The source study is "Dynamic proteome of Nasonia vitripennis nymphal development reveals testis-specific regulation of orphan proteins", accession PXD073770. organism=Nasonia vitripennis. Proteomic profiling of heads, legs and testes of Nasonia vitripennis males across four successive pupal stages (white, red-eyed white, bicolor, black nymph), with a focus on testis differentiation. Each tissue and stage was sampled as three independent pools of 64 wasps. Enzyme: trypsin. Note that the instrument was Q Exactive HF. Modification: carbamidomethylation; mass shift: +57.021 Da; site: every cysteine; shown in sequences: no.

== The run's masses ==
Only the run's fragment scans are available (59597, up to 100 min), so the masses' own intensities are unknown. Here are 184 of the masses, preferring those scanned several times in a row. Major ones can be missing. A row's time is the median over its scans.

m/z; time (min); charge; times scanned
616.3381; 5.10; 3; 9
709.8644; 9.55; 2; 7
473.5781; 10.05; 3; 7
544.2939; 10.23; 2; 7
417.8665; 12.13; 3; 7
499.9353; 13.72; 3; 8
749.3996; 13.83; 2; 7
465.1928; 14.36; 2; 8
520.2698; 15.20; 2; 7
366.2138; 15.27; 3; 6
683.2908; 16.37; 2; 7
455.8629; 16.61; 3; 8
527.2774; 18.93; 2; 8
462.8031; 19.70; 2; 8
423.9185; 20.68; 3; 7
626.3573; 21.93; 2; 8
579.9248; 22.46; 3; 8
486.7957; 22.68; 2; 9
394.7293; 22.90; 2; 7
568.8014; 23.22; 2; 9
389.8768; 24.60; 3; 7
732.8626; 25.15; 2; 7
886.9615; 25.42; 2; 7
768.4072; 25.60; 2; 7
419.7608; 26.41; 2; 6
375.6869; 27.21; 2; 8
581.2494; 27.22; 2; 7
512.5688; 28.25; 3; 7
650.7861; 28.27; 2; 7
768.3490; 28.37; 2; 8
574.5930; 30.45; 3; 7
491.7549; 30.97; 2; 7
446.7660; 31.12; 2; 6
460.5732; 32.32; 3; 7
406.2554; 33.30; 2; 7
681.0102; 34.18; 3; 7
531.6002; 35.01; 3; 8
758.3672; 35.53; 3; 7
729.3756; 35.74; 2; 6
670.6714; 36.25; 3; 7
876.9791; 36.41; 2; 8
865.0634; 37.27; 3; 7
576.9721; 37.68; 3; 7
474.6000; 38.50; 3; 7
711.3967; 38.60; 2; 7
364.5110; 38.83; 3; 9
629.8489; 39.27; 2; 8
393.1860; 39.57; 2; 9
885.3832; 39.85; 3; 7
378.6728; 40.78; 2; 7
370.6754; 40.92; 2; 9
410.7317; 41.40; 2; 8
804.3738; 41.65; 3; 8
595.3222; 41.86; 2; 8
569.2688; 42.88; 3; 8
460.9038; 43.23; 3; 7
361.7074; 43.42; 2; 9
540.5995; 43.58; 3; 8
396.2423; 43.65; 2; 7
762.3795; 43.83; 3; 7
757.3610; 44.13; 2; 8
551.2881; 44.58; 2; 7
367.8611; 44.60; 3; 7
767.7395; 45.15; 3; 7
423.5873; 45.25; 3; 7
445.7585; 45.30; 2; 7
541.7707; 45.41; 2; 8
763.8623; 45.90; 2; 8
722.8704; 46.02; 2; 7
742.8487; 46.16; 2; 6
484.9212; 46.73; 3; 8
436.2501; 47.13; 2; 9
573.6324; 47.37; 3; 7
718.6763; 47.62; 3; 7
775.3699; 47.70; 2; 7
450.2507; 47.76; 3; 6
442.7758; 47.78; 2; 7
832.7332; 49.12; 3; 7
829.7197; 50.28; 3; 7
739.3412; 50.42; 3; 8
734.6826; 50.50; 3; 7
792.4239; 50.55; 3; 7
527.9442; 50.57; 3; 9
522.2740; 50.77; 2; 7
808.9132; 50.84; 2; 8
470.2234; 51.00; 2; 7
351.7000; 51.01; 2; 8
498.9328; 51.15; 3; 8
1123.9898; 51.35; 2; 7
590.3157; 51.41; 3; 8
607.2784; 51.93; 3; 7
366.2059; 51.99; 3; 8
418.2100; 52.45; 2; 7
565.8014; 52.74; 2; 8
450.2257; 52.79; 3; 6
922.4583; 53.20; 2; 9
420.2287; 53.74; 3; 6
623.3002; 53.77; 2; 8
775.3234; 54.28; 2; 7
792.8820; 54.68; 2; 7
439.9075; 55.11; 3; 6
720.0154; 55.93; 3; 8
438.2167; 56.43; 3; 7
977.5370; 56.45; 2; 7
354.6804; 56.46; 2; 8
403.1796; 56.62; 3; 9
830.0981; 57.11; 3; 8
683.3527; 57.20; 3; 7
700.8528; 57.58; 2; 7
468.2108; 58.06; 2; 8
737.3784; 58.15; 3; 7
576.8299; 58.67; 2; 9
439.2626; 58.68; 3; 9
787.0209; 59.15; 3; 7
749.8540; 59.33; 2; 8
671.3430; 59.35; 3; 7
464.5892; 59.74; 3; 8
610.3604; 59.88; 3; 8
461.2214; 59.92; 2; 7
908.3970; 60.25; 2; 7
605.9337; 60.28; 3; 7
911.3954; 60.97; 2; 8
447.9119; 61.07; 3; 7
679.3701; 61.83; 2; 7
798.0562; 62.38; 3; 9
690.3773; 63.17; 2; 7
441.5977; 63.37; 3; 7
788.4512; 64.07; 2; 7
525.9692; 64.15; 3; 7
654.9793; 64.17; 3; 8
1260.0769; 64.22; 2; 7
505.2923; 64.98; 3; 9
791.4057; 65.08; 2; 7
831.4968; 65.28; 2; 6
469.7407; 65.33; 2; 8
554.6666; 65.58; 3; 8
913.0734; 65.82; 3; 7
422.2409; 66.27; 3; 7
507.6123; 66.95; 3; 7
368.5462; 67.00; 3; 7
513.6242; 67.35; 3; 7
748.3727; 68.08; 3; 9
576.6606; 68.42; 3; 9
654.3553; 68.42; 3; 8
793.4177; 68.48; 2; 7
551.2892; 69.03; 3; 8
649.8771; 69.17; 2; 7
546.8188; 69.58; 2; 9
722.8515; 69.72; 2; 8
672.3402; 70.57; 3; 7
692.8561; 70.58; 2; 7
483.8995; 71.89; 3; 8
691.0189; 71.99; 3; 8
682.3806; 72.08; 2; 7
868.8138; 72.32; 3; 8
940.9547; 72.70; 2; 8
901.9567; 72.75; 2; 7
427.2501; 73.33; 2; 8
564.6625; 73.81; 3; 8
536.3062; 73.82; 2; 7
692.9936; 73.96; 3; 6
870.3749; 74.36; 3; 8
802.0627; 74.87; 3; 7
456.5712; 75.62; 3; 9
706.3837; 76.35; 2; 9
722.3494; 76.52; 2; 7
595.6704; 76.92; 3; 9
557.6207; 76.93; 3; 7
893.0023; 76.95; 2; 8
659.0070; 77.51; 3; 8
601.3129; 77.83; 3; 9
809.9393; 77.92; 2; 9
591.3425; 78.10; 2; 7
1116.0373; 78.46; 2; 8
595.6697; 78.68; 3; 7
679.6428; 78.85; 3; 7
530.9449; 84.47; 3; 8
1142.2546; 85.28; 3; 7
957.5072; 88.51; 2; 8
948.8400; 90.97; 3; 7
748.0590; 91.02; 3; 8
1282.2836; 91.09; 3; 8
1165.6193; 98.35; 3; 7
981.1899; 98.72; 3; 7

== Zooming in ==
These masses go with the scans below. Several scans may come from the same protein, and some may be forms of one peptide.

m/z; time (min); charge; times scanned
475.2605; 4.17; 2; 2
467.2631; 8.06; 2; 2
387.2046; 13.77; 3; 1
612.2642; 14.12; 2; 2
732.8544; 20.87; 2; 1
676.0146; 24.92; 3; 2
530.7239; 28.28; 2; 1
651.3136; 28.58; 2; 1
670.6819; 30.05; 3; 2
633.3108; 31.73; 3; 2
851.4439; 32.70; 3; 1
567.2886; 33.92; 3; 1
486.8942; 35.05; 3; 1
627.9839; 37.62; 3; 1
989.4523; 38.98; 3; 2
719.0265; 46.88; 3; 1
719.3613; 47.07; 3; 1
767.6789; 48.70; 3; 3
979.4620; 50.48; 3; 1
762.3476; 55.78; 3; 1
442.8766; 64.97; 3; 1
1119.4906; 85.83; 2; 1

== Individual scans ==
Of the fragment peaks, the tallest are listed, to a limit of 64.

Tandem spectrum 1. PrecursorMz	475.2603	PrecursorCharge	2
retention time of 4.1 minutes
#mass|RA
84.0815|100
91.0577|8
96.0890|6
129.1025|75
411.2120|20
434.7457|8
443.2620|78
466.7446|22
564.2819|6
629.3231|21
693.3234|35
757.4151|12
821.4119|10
Top candidate: KKEEM(+15.99)LR 98%
Protein: RRM domain-containing protein (A0A7M7QTA2)
Peak labels:
84.0815: imm. K-NH3
411.2120: y6^2
443.2620: prec-CH4SO^2
466.7446: prec-NH3^2
564.2819: y4
629.3231: y5-CH4SO
693.3234: y5
757.4151: y6-CH4SO
821.4119: y6

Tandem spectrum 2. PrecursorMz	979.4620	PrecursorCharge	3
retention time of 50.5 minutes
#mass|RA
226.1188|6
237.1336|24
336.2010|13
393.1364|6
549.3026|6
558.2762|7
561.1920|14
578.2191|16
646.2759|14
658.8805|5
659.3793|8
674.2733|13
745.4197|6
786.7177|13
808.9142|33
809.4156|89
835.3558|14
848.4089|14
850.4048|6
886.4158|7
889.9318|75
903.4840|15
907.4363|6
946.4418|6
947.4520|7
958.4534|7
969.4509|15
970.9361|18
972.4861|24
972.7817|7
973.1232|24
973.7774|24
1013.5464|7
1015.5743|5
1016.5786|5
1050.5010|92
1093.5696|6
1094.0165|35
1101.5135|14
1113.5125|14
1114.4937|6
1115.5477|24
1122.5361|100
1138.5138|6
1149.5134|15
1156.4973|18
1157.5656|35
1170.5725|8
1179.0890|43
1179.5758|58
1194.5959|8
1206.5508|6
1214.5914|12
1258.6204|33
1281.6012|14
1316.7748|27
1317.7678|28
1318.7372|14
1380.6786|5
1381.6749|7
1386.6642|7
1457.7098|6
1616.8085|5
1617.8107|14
Top candidate: GGYDNALGSPSHPGMMGGPMPVRGPGQGPR as its M+2 isotope 90%
Protein: RRM domain-containing protein (A0A7M7QTA2)
Peak labels:
393.1364: b4
561.1920: b6-NH3
578.2191: b6
674.2733: b7-NH3
835.3558: b9
886.4158: y27^3
889.9318: y18^2
958.4534: y19^2
972.7817: prec-H2O^3
973.1232: prec-NH3^3
1050.5010: y21^2
1094.0165: y22^2
1113.5125: y23-H2O^2
1122.5361: y23^2
1156.4973: b12
1170.5725: y24-NH3^2
1214.5914: y25^2

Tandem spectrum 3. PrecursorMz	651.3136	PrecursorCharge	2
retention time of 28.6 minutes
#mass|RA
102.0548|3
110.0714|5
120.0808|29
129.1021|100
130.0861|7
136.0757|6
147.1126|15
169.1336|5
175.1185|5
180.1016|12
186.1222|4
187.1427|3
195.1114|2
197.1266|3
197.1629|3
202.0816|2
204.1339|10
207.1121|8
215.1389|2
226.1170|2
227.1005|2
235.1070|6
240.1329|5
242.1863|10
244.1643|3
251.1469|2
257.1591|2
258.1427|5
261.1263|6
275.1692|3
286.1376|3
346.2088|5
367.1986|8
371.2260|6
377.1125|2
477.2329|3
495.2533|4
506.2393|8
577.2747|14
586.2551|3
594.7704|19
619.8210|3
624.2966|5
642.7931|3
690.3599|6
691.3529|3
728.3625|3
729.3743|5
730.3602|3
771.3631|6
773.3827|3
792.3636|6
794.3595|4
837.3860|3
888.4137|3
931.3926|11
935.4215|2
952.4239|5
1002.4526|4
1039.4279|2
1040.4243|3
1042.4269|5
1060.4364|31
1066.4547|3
Top candidate: LKECFEQYGK 99%
Protein: RRM domain-containing protein (A0A7M7QTA2)
Peak labels:
102.0548: imm. E
120.0808: imm. F
129.1021: y1-H2O
130.0861: y1-NH3
136.0757: imm. Y
147.1126: y1
186.1222: y2-H2O
204.1339: y2
242.1863: b2
367.1986: y3
371.2260: b3
495.2533: y4
586.2551: y9-NH3^2
594.7704: y9^2
624.2966: y5
642.7931: prec-NH3^2
771.3631: y6
931.3926: y7
935.4215: b7
1042.4269: y8-H2O
1060.4364: y8
Likely interfering peptide: FSNDM(+15.99)IACAQK (2+, m/z 650.79): b2 235.1070, y2 275.1692, y3 346.2088, y4 506.2393, y5 577.2747, y6 690.3599, y8 952.4239, y9 1066.4547

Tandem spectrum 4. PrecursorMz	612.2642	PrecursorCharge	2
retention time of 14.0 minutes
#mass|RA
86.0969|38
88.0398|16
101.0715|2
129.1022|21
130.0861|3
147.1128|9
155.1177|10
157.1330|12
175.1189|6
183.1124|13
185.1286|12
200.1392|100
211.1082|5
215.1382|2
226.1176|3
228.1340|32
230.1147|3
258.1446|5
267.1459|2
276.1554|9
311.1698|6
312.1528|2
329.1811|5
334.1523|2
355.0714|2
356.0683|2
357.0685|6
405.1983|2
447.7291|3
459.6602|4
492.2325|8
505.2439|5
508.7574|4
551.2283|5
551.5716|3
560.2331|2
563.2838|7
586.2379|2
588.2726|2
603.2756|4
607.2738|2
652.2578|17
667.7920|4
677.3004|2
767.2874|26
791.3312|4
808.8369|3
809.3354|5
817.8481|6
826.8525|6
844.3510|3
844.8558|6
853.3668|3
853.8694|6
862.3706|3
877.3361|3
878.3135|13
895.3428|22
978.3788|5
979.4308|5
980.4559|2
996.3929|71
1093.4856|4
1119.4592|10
Top candidate: NLTQDCSEEK 99%
Protein: RRM domain-containing protein (A0A7M7QTA2)
Peak labels:
86.0969: imm. L/I
88.0398: imm. D
101.0715: imm. Q
129.1022: y1-H2O
130.0861: y1-NH3
147.1128: y1
200.1392: a2
211.1082: b2-NH3
215.1382: int(LT)
228.1340: b2
230.1147: int(TQ)
258.1446: y2-H2O
276.1554: y2
311.1698: b3-H2O
312.1528: b3-NH3
329.1811: b3
405.1983: y3
492.2325: y4
652.2578: y5
767.2874: y6
877.3361: y7-H2O
878.3135: y7-NH3
895.3428: y7
978.3788: y8-H2O
996.3929: y8

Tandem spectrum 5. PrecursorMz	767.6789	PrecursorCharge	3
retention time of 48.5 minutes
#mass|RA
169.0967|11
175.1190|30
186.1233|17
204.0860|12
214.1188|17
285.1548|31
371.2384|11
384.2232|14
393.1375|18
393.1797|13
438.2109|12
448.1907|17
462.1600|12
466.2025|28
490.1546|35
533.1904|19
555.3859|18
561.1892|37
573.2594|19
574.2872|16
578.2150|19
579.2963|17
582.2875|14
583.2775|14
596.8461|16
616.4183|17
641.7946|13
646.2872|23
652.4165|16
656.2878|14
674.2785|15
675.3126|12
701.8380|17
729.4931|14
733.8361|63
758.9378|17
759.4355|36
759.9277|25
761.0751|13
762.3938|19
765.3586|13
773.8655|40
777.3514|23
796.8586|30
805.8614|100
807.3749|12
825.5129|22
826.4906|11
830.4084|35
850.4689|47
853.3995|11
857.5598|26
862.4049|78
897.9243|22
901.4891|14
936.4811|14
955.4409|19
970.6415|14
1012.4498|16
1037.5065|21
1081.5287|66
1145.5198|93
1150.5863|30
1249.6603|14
Top candidate: GGYDNALGSPSHPGM(+15.99)MGGPMPVR 40% or GGYDNALGSPSHPGMM(+15.99)GGPMPVR 40% or GGYDNALGSPSHPGMMGGPM(+15.99)PVR 15%
Localization is not certain.
Protein: RRM domain-containing protein (A0A7M7QTA2)
Peak labels, taking the likeliest candidate:
175.1190: y1
186.1233: y3^2
371.2384: y3
393.1375: b4
490.1546: b5-NH3
561.1892: b6-NH3
573.2594: y11^2
578.2150: b6
641.7946: y12^2
674.2785: b7-NH3
701.8380: y14-CH4SO^2
733.8361: y14^2
773.8655: y16-CH4SO^2
777.3514: y15^2
796.8586: y16-H2O^2
805.8614: y16^2
830.4084: y17-CH4SO^2
853.3995: y17-H2O^2
862.4049: y17^2
897.9243: y18^2
1012.4498: y20^2
1081.5287: y11-CH4SO
1145.5198: y11

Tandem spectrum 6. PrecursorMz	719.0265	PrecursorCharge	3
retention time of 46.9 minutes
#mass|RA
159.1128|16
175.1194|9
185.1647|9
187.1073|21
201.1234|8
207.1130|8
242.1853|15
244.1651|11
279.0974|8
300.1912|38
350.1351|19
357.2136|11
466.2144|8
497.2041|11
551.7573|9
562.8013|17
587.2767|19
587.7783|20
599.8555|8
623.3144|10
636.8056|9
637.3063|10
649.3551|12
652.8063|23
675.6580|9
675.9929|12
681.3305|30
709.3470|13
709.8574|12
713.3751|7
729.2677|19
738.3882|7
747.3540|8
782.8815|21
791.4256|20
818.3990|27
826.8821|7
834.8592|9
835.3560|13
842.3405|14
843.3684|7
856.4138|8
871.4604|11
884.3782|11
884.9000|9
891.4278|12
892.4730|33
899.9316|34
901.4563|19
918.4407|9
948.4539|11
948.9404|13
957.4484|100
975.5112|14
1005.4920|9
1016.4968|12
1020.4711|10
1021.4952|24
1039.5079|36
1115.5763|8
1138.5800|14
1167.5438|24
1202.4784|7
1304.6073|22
Top candidate: IKDYAFIHFEERECAVK 99%
Protein: RRM domain-containing protein (A0A7M7QTA2)
Peak labels:
159.1128: y3^2
242.1853: b2
279.0974: int(DY)
300.1912: y3-NH3
350.1351: int(DYA)
357.2136: b3
497.2041: int(DYAF)
652.8063: y10^2
681.3305: y16^3
709.3470: y11^2
738.3882: b6
782.8815: y12^2
818.3990: y13^2
891.4278: y7
899.9316: y14^2
948.9404: y15-NH3^2
957.4484: y15^2
1020.4711: y8
1021.4952: y16^2
1167.5438: y9
1304.6073: y10
Likely interfering peptide: SVLVM(+15.99)TAATSLNSK (2+, m/z 719.38): b2 187.1073, y6 649.3551, y8 791.4256, y9 892.4730, y10 1039.5079, y11 1138.5800

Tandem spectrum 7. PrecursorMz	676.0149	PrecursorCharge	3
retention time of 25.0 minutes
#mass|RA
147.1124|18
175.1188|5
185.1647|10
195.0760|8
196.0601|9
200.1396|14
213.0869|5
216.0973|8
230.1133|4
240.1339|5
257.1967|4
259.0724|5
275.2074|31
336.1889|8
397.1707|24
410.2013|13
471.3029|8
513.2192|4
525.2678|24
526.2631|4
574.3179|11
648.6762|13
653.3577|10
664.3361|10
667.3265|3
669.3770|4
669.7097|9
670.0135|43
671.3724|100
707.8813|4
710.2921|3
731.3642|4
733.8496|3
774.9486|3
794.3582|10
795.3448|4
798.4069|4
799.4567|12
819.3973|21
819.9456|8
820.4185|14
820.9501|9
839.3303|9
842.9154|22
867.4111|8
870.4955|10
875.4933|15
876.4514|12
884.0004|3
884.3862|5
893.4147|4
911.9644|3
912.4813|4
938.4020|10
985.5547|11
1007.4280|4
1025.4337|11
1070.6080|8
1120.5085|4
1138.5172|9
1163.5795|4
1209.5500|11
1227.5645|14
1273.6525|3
Top candidate: EM(+15.99)GGSHIEVSLAKPPSDKK 99%
Protein: RRM domain-containing protein (A0A7M7QTA2)
Peak labels:
147.1124: y1
200.1396: int(AK)
213.0869: b2-CH4SO
257.1967: y2-H2O
259.0724: b2-H2O
275.2074: y2
336.1889: y6^2
397.1707: int(PPSD)
513.2192: b10-H2O^2
525.2678: int(PPSDK)
574.3179: y5
653.3577: y6-H2O
670.0135: prec-H2O^3
671.3724: y6
710.2921: b7-H2O
774.9486: y14^2
799.4567: y7
839.3303: b8-H2O
867.4111: b17-H2O^2
870.4955: y8
938.4020: b9-H2O
1025.4337: b10-H2O
1070.6080: y10
1138.5172: b11-H2O
1209.5500: b12-H2O
1227.5645: b12

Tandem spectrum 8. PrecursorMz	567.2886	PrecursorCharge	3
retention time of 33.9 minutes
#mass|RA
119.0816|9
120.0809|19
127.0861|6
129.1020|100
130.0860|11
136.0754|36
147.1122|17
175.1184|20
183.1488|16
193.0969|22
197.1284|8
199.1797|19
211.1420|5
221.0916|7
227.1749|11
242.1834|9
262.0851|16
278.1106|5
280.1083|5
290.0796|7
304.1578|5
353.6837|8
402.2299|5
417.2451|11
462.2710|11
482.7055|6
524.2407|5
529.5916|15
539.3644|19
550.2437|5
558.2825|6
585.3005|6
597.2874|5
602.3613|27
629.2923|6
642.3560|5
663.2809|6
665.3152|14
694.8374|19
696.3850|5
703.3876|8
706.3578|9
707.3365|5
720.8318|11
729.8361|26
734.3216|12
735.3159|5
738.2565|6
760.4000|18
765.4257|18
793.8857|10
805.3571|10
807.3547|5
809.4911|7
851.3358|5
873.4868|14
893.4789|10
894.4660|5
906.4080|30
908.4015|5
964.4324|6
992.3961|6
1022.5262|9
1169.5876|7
Compared with scan 3, this peptide measures about 398.23 Da heavier. Shared peaks include that scan's b2. Shifted by that mass: scan 3's y2 to 602.3613 (y5 here), y3 to 765.4257 (y6 here), y4 to 893.4789 (y7 here), y5 to 1022.5262 (y8 here), y6 to 1169.5876 (y9 here).
Top candidate: LKECFEQYGKIER 99%
Protein: RRM domain-containing protein (A0A7M7QTA2)
Peak labels:
120.0809: imm. F
136.0754: imm. Y
175.1184: y1
242.1834: b2
304.1578: y2
417.2451: y3
529.5916: y12^3
585.3005: y9^2
602.3613: y5
665.3152: y10^2
720.8318: y11-H2O^2
729.8361: y11^2
765.4257: y6
793.8857: y12^2
893.4789: y7
1022.5262: y8
1169.5876: y9
Likely interfering peptide: GYGYHGYGHPM(+15.99)PFAK (3+, m/z 566.59): y1 147.1122, b2 221.0916, b3 278.1106, y4 462.2710, y6 706.3578, b9 992.3961

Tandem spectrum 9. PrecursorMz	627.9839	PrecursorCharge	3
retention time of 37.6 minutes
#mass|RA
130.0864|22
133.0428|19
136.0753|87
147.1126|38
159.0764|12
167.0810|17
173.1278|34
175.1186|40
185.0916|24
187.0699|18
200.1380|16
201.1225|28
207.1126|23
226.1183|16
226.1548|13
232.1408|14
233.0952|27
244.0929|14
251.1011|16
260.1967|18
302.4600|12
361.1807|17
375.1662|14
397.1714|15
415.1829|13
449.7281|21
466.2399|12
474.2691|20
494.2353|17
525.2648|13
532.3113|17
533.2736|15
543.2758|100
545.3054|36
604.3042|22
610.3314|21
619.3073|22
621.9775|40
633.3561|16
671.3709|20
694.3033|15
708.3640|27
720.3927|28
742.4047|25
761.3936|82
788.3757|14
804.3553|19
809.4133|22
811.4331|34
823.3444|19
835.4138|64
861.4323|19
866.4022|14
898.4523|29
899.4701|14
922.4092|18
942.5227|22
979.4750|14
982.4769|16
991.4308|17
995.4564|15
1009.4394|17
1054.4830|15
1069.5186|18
Top candidate: EMGGSHIEVSLAKPPSDK 90%
Protein: RRM domain-containing protein (A0A7M7QTA2)
Peak labels:
130.0864: y1-NH3
147.1126: y1
233.0952: a2
397.1714: int(PPSD)
525.2648: y5-H2O
543.2758: y5
621.9775: prec-H2O^3
633.3561: y12-H2O^2
671.3709: y6
742.4047: y7
811.4331: y16^2
823.3444: b8-H2O
922.4092: b9-H2O
942.5227: y9
1009.4394: b10-H2O

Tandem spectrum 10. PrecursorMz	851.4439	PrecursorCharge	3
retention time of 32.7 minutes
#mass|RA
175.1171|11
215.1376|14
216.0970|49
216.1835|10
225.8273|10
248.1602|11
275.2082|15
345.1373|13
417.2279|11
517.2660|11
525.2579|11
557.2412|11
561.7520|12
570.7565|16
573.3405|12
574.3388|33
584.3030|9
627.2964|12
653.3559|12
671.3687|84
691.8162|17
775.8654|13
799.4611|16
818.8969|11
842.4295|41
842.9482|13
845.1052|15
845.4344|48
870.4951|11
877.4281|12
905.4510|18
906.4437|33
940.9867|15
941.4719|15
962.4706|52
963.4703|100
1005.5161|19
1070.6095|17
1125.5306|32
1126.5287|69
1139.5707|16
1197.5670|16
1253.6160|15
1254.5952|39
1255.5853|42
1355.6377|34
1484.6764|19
Top candidate: ELNGKEMGGSHIEVSLAKPPSDKK as its M+1 isotope 90%
Protein: RRM domain-containing protein (A0A7M7QTA2)
Peak labels:
215.1376: a2
275.2082: y2
525.2579: b5-NH3
561.7520: b11-H2O^2
570.7565: b11^2
627.2964: b12^2
653.3559: y6-H2O
671.3687: y6
691.8162: b13^2
775.8654: b15-H2O^2
799.4611: y7
845.1052: prec-H2O^3
845.4344: prec-NH3^3
870.4951: y8
940.9867: b18^2
1005.5161: y19^2
1070.6095: y10

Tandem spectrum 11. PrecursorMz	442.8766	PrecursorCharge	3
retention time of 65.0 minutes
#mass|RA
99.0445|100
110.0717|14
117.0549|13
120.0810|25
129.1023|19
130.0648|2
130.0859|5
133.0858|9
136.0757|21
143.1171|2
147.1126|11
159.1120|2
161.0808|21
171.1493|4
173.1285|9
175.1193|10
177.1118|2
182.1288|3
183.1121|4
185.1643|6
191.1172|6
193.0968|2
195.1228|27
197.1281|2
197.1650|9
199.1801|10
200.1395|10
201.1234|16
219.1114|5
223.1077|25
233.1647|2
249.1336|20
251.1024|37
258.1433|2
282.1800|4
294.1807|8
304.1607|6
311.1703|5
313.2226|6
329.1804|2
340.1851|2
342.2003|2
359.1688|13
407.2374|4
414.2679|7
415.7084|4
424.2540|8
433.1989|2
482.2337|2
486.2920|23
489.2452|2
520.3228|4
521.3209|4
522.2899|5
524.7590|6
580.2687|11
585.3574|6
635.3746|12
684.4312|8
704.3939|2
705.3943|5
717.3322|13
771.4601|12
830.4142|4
Top candidate: DYAFIHFEER 99%
Protein: RRM domain-containing protein (A0A7M7QTA2)
Peak labels:
110.0717: imm. H
120.0810: imm. F
136.0757: imm. Y
175.1193: y1
251.1024: a2
304.1607: y2
359.1688: y5^2
415.7084: y6^2
433.1989: y3
489.2452: y7^2
524.7590: y8^2
580.2687: y4
717.3322: y5
830.4142: y6

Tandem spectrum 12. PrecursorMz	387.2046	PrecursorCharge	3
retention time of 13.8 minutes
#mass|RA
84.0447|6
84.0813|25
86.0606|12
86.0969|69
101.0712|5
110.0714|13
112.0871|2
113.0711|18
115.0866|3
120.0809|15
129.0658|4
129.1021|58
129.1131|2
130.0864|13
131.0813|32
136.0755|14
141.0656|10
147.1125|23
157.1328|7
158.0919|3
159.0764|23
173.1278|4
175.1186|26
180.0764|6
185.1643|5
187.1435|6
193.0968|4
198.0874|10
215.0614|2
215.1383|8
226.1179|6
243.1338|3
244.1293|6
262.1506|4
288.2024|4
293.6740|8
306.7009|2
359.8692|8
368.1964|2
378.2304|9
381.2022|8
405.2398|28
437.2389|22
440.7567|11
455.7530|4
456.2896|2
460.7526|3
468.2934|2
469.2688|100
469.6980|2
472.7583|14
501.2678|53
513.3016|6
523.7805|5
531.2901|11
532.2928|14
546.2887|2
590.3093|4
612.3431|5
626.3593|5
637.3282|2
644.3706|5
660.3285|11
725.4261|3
Top candidate: GTGAGM(+15.99)RGPLAR 90%
Protein: RRM domain-containing protein (A0A7M7QTA2)
Peak labels:
86.0969: imm. L/I
112.0871: imm. R-NH3
129.1131: imm. R
131.0813: a2
141.0656: b2-H2O
158.0919: y1-NH3
159.0764: b2
175.1186: y1
198.0874: b3-H2O
368.1964: y11^3
381.2022: prec-H2O^3
405.2398: y8-CH4SO^2
437.2389: y8^2
440.7567: y9-CH4SO^2
456.2896: y4
469.2688: y10-CH4SO^2
472.7583: y9^2
501.2678: y10^2

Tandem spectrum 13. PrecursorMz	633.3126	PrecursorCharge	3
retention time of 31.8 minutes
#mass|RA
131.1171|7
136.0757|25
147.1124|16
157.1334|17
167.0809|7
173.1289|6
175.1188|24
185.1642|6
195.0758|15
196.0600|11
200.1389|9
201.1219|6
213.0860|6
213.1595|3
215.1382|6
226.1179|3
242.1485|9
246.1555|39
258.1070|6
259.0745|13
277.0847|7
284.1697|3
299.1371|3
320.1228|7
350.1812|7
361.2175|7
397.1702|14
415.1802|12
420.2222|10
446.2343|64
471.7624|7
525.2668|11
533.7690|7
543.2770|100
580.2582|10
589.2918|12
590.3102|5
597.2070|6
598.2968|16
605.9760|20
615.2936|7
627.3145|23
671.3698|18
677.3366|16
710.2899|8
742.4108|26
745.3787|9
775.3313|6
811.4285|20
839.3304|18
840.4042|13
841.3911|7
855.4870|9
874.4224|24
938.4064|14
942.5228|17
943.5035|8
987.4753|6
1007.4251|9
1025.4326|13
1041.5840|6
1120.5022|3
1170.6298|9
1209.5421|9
Against scan 9, the neutral mass is about 15.99 Da heavier. Shared peaks include that scan's y1, y5, y6, y7, y9 and y16^2.
Top candidate: EM(+15.99)GGSHIEVSLAKPPSDK 90%
Protein: RRM domain-containing protein (A0A7M7QTA2)
Peak labels:
147.1124: y1
173.1289: int(SL-CO)
200.1389: int(AK)
201.1219: int(SL)
213.0860: b2-CH4SO
259.0745: b2-H2O
277.0847: b2
397.1702: int(PPSD)
471.7624: y9^2
525.2668: y5-H2O
543.2770: y5
597.2070: b6-H2O
627.3145: prec-H2O^3
671.3698: y6
710.2899: b7-H2O
742.4108: y7
811.4285: y16^2
839.3304: b8-H2O
855.4870: y8
938.4064: b9-H2O
942.5228: y9
1025.4326: b10-H2O
1041.5840: y10
1170.6298: y11
1209.5421: b12-H2O

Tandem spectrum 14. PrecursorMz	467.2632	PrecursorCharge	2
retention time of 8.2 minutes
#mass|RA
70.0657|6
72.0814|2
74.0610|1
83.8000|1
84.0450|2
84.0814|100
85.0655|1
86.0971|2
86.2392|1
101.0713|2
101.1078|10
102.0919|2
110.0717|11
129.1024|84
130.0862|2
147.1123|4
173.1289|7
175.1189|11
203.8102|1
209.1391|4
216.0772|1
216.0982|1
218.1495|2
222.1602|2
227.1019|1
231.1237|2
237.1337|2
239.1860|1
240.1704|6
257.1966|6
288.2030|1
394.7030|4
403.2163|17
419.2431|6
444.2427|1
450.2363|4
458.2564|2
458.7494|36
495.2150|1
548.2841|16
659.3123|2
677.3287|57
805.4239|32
Relative to scan 1, this peptide measures about 15.99 Da lighter. Moved by the same mass, divided by the ion's charge: that scan's y4 to 548.2841, y5 to 677.3287, y6 to 805.4239, y6^2 to 403.2163.
Top candidate: KKEEMLR 98%
Protein: RRM domain-containing protein (A0A7M7QTA2)
Peak labels:
84.0450: imm. E-H2O
84.0814: imm. K-NH3
86.0971: imm. L/I
101.1078: a1
175.1189: y1
239.1860: b2-H2O
240.1704: b2-NH3
257.1966: b2
288.2030: y2
394.7030: y6-NH3^2
403.2163: y6^2
419.2431: y3
458.2564: prec-H2O^2
458.7494: prec-NH3^2
548.2841: y4
659.3123: y5-H2O
677.3287: y5
805.4239: y6

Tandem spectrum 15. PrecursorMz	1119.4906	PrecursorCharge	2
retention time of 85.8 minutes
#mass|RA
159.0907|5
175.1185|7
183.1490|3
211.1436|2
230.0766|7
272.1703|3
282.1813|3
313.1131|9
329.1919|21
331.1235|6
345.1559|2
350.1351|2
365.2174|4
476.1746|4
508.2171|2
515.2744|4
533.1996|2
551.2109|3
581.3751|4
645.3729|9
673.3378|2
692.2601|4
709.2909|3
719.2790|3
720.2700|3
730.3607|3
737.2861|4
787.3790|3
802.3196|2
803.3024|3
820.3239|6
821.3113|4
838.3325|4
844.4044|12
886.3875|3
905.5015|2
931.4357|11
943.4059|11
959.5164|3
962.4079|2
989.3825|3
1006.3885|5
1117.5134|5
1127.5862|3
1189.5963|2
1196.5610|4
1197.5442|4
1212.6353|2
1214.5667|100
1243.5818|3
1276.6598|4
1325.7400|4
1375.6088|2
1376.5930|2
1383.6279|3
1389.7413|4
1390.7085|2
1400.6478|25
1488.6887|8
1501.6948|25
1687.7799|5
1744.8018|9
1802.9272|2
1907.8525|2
Top candidate: NDTYGWTWPWSGGGGTWPGR 99%
Protein: RRM domain-containing protein (A0A7M7QTA2)
Peak labels:
159.0907: imm. W
175.1185: y1
230.0766: b2
313.1131: b3-H2O
329.1919: y3
331.1235: b3
345.1559: int(GWT)
476.1746: b4-H2O
508.2171: int(TYGW)
515.2744: y4
533.1996: b5-H2O
551.2109: b5
673.3378: y6
709.2909: a6
719.2790: b6-H2O
730.3607: y7
737.2861: b6
787.3790: y8
820.3239: b7-H2O
821.3113: b7-NH3
838.3325: b7
844.4044: y9
931.4357: y10
1117.5134: y11
1196.5610: y12-H2O
1197.5442: y12-NH3
1214.5667: y12
1383.6279: y13-NH3
1400.6478: y13
1501.6948: y14
1687.7799: y15
1744.8018: y16
1907.8525: y17

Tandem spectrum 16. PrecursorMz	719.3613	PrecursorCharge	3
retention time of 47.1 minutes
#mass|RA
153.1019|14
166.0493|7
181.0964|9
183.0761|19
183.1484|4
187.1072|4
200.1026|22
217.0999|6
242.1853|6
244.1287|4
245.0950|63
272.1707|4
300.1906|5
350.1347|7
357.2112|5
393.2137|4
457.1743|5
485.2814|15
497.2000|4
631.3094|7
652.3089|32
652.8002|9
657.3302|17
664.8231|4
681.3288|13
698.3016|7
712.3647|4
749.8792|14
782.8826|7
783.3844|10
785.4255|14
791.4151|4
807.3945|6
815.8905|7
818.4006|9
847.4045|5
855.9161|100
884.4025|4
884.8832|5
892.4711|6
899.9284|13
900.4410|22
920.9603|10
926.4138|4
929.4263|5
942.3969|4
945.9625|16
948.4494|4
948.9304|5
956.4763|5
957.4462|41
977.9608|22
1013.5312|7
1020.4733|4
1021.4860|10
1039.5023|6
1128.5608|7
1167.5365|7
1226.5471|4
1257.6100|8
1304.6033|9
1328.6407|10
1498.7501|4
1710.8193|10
Top candidate: IKDYAFIHFEERECAVK as its M+1 isotope 99%
Protein: RRM domain-containing protein (A0A7M7QTA2)
Peak labels:
242.1853: b2
300.1906: y3-NH3
357.2112: b3
652.8002: y10^2
681.3288: y16^3
782.8826: y12^2
783.3844: y12^2 M+1
818.4006: y13^2
899.9284: y14^2
948.4494: y15-H2O^2
948.9304: y15-NH3^2
957.4462: y15^2
1020.4733: y8
1021.4860: y16^2
1167.5365: y9
1304.6033: y10

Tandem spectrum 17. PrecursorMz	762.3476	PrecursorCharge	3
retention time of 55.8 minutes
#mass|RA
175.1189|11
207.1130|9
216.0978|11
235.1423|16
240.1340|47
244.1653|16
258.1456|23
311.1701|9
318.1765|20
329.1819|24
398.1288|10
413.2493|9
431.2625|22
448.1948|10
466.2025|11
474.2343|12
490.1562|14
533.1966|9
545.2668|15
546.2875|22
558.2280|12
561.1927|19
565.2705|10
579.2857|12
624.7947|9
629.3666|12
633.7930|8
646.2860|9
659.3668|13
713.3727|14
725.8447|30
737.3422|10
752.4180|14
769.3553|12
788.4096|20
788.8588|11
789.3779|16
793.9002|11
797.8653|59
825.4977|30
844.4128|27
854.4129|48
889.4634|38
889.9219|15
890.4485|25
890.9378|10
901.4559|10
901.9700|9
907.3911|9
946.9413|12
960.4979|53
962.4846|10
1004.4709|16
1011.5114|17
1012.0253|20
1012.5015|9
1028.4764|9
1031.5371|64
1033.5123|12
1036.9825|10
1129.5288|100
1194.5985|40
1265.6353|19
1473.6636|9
Top candidate: GGYDNALGSPSHPGMMGGPMPVR 99%
Protein: RRM domain-containing protein (A0A7M7QTA2)
Peak labels:
175.1189: y1
240.1340: int(LGS-H2O)
258.1456: int(LGS)
329.1819: int(ALGS)
490.1562: b5-NH3
561.1927: b6-NH3
565.2705: y11^2
633.7930: y12^2
713.3727: y7
725.8447: y14^2
769.3553: y15^2
788.8588: y16-H2O^2
797.8653: y16^2
844.4128: y8
854.4129: y17^2
889.9219: y18^2
946.9413: y19^2
1004.4709: y20^2
1129.5288: y11

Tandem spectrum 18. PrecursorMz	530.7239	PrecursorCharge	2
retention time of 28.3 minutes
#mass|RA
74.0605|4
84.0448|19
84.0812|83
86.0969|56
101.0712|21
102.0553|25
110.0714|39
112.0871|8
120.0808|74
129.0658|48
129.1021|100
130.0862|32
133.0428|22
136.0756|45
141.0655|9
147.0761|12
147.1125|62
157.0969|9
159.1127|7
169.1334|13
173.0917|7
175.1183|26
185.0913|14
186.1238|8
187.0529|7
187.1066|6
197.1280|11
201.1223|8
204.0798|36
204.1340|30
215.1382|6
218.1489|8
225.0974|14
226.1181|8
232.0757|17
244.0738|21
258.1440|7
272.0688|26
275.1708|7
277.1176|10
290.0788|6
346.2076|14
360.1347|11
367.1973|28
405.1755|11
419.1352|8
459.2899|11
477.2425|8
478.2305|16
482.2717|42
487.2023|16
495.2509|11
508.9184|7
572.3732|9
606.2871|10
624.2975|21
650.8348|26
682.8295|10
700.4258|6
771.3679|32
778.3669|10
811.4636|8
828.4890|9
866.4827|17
Against scan 3, the neutral mass is about 241.18 Da lighter. Recurring here: scan 3's y1, y2, y3, y4, y5 and y6.
Top candidate: ECFEQYGK 99%
Protein: RRM domain-containing protein (A0A7M7QTA2)
Peak labels:
84.0448: imm. E-H2O
84.0812: imm. K-NH3
101.0712: imm. Q
102.0553: a1
120.0808: imm. F
129.1021: y1-H2O
130.0862: y1-NH3
133.0428: imm. C(cam)
136.0756: imm. Y
147.1125: y1
186.1238: y2-H2O
187.1066: y2-NH3
204.1340: y2
272.0688: b2-H2O
290.0788: b2
367.1973: y3
405.1755: int(FEQ)
419.1352: b3-H2O
477.2425: y4-H2O
478.2305: y4-NH3
495.2509: y4
606.2871: y5-H2O
624.2975: y5
771.3679: y6

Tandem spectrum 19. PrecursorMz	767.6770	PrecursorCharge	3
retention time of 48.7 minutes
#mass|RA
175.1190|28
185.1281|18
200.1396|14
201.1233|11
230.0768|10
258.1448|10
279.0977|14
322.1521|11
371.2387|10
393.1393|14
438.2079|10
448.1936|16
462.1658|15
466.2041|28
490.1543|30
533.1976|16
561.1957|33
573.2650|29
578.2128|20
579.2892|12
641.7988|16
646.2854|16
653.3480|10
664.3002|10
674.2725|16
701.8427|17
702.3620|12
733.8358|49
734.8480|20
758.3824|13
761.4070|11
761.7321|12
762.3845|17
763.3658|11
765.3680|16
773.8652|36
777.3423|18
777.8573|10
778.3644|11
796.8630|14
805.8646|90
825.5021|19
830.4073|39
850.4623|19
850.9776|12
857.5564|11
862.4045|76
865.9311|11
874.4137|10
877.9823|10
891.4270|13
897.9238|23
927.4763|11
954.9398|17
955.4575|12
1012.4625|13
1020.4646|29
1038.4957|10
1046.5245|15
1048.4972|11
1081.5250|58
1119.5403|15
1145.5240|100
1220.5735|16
Top candidate: GGYDNALGSPSHPGMM(+15.99)GGPMPVR 40% or GGYDNALGSPSHPGM(+15.99)MGGPMPVR 40% or GGYDNALGSPSHPGMMGGPM(+15.99)PVR 15%
Localization is not certain.
Protein: RRM domain-containing protein (A0A7M7QTA2)
Peak labels, taking the likeliest candidate:
175.1190: y1
185.1281: int(AL)
230.0768: int(DN)
258.1448: int(LGS)
279.0977: int(YD)
322.1521: int(PSH)
371.2387: y3
393.1393: b4
490.1543: b5-NH3
561.1957: b6-NH3
573.2650: y11^2
578.2128: b6
641.7988: y12^2
674.2725: b7-NH3
733.8358: y14^2
773.8652: y16-CH4SO^2
796.8630: y16-H2O^2
805.8646: y16^2
830.4073: y17-CH4SO^2
862.4045: y17^2
897.9238: y18^2
954.9398: y19^2
1012.4625: y20^2
1081.5250: y11-CH4SO
1145.5240: y11

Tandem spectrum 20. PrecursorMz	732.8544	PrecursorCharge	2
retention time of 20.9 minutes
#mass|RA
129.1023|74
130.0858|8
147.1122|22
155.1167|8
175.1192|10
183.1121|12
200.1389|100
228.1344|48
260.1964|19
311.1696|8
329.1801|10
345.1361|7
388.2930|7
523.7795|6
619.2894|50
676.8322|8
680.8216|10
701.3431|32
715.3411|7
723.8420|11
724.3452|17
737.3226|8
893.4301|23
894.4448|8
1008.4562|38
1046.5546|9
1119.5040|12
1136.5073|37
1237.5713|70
Relative to scan 4, this peptide measures about 241.18 Da heavier. The peaks in common include scan 4's b2, b3 and y1. Moved by the same mass: scan 4's y5 to 893.4301 (y7 here), y6 to 1008.4562 (y8 here), y7 to 1136.5073 (y9 here), y8 to 1237.5713 (y10 here).
Top candidate: NLTQDCSEEKLK 99%
Protein: RRM domain-containing protein (A0A7M7QTA2)
Peak labels:
129.1023: y1-H2O
130.0858: y1-NH3
147.1122: y1
200.1389: a2
228.1344: b2
260.1964: y2
311.1696: b3-H2O
329.1801: b3
388.2930: y3
619.2894: y10^2
723.8420: prec-H2O^2
724.3452: prec-NH3^2
893.4301: y7
1008.4562: y8
1119.5040: y9-NH3
1136.5073: y9
1237.5713: y10

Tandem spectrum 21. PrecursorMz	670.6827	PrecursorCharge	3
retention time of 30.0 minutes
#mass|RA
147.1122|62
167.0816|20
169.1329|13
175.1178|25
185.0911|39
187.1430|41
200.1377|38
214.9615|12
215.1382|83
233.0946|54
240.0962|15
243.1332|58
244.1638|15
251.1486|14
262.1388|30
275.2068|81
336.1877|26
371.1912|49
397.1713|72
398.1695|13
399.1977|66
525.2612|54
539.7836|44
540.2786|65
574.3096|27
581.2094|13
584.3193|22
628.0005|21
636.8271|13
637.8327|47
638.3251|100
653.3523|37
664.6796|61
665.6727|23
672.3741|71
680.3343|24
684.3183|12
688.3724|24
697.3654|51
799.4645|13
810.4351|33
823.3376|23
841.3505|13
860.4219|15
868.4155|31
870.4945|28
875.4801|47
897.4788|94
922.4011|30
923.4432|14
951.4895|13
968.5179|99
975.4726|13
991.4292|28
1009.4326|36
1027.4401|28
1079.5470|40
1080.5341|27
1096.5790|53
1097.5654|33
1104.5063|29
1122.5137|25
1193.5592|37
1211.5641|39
Compared with scan 7, this peptide measures about 16.00 Da lighter. The peaks in common include that scan's y1, y2, y5, y6^2, y7 and y8. Shifted by that mass: that scan's b12 to 1211.5641.
Top candidate: EMGGSHIEVSLAKPPSDKK 99%
Protein: RRM domain-containing protein (A0A7M7QTA2)
Peak labels:
147.1122: y1
233.0946: a2
275.2068: y2
336.1877: y6^2
397.1713: int(PPSD)
525.2612: int(PPSDK)
574.3096: y5
581.2094: b6-H2O
653.3523: y6-H2O
664.6796: prec-H2O^3
799.4645: y7
823.3376: b8-H2O
841.3505: b8
868.4155: b17^2
870.4945: y8
875.4801: y17^2
922.4011: b9-H2O
1009.4326: b10-H2O
1027.4401: b10
1122.5137: b11-H2O
1193.5592: b12-H2O
1211.5641: b12
Likely interfering peptide: LEQASLNAIHDK (2+, m/z 669.85): b2 243.1332, y2 262.1388, b3 371.1912, y3 399.1977, y8 897.4788, y9 968.5179

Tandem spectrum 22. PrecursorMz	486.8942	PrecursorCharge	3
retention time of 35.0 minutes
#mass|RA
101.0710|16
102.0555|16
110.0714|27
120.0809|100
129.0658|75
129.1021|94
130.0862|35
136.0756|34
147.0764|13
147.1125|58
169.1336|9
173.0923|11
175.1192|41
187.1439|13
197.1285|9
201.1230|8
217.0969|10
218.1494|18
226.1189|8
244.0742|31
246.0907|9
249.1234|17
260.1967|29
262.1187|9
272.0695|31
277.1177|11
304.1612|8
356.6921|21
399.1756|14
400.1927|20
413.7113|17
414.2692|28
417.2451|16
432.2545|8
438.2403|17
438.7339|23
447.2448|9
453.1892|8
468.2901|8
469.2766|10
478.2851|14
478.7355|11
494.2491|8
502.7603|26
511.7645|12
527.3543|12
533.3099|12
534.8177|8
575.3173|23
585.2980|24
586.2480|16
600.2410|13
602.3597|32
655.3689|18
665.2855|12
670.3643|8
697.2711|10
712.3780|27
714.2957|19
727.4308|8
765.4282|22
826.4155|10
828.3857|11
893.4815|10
Against scan 8, the neutral mass is about 241.18 Da lighter. Recurring here: scan 8's y1, y2, y3, y5, y6, y7 and y9^2.
Top candidate: ECFEQYGKIER 99%
Protein: RRM domain-containing protein (A0A7M7QTA2)
Peak labels:
101.0710: imm. Q
102.0555: a1
120.0809: imm. F
136.0756: imm. Y
175.1192: y1
272.0695: b2-H2O
304.1612: y2
417.2451: y3
438.2403: y7-H2O^2
438.7339: y7-NH3^2
447.2448: y7^2
502.7603: y8-H2O^2
511.7645: y8^2
585.2980: y9^2
602.3597: y5
765.4282: y6
893.4815: y7

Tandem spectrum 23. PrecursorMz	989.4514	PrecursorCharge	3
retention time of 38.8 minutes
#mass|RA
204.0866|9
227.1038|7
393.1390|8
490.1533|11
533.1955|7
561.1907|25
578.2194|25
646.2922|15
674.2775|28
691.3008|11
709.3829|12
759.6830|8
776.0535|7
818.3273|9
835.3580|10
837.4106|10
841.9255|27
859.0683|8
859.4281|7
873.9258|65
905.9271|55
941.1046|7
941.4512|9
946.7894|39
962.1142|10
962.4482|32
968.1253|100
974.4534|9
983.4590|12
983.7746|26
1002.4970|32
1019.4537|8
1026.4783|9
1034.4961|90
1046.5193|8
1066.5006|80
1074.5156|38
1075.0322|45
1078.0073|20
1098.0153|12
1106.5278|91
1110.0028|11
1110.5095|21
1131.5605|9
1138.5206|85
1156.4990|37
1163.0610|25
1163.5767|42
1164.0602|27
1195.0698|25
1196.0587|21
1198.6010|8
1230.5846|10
Top candidate: GGYDNALGSPSHPGM(+15.99)M(+15.99)GGPMPVRGPGQGPR 30% or GGYDNALGSPSHPGMM(+15.99)GGPM(+15.99)PVRGPGQGPR 30% or GGYDNALGSPSHPGM(+15.99)MGGPM(+15.99)PVRGPGQGPR 30%
Localization is not certain.
Protein: RRM domain-containing protein (A0A7M7QTA2)
Peak labels, taking the likeliest candidate:
393.1390: b4
490.1533: b5-NH3
561.1907: b6-NH3
578.2194: b6
674.2775: b7-NH3
691.3008: b7
818.3273: b9-NH3
835.3580: b9
873.9258: y18-CH4SO^2
905.9271: y18^2
974.4534: y19^2
983.4590: prec-H2O^3
983.7746: prec-NH3^3
1019.4537: b11
1034.4961: y21-CH4SO^2
1066.5006: y21^2
1106.5278: y23-CH4SO^2
1110.0028: y22^2
1110.5095: y22^2 M+1
1138.5206: y23^2
1156.4990: b12
1163.0610: y24-CH4SO^2
1195.0698: y24^2
1230.5846: y25^2

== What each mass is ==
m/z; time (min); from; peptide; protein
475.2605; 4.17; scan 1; KKEEM(+15.99)LR; RRM domain-containing protein (A0A7M7QTA2)
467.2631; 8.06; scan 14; KKEEMLR; RRM domain-containing protein (A0A7M7QTA2)
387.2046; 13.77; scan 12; GTGAGM(+15.99)RGPLAR; RRM domain-containing protein (A0A7M7QTA2)
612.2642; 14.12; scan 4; NLTQDCSEEK; RRM domain-containing protein (A0A7M7QTA2)
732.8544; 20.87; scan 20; NLTQDCSEEKLK; RRM domain-containing protein (A0A7M7QTA2)
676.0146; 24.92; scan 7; EM(+15.99)GGSHIEVSLAKPPSDKK; RRM domain-containing protein (A0A7M7QTA2)
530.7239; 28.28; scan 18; ECFEQYGK; RRM domain-containing protein (A0A7M7QTA2)
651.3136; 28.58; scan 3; LKECFEQYGK; RRM domain-containing protein (A0A7M7QTA2)
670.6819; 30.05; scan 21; EMGGSHIEVSLAKPPSDKK; RRM domain-containing protein (A0A7M7QTA2)
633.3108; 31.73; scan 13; EM(+15.99)GGSHIEVSLAKPPSDK; RRM domain-containing protein (A0A7M7QTA2)
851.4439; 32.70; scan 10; ELNGKEMGGSHIEVSLAKPPSDKK as its M+1 isotope; RRM domain-containing protein (A0A7M7QTA2)
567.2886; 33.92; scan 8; LKECFEQYGKIER; RRM domain-containing protein (A0A7M7QTA2)
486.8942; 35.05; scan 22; ECFEQYGKIER; RRM domain-containing protein (A0A7M7QTA2)
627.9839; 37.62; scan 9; EMGGSHIEVSLAKPPSDK; RRM domain-containing protein (A0A7M7QTA2)
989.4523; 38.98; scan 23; GGYDNALGSPSHPGM(+15.99)M(+15.99)GGPMPVRGPGQGPR (site uncertain); RRM domain-containing protein (A0A7M7QTA2)
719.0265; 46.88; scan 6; IKDYAFIHFEERECAVK; RRM domain-containing protein (A0A7M7QTA2)
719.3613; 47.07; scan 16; IKDYAFIHFEERECAVK as its M+1 isotope; RRM domain-containing protein (A0A7M7QTA2)
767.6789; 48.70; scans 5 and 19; GGYDNALGSPSHPGM(+15.99)MGGPMPVR (site uncertain); RRM domain-containing protein (A0A7M7QTA2)
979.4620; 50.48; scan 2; GGYDNALGSPSHPGMMGGPMPVRGPGQGPR as its M+2 isotope; RRM domain-containing protein (A0A7M7QTA2)
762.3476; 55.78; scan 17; GGYDNALGSPSHPGMMGGPMPVR; RRM domain-containing protein (A0A7M7QTA2)
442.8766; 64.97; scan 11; DYAFIHFEER; RRM domain-containing protein (A0A7M7QTA2)
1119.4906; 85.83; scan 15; NDTYGWTWPWSGGGGTWPGR; RRM domain-containing protein (A0A7M7QTA2)

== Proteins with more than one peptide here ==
- Scans 1, 2, 3, 4, 5, 6, 7, 8, 9, 10, 11, 12, 13, 14, 15, 16, 17, 18, 19, 20, 21, 22 and 23: 16 peptides of RRM domain-containing protein (A0A7M7QTA2). These scans cover residues 420-442, 446-462, 466-496 and 513-574 of its 652 residues.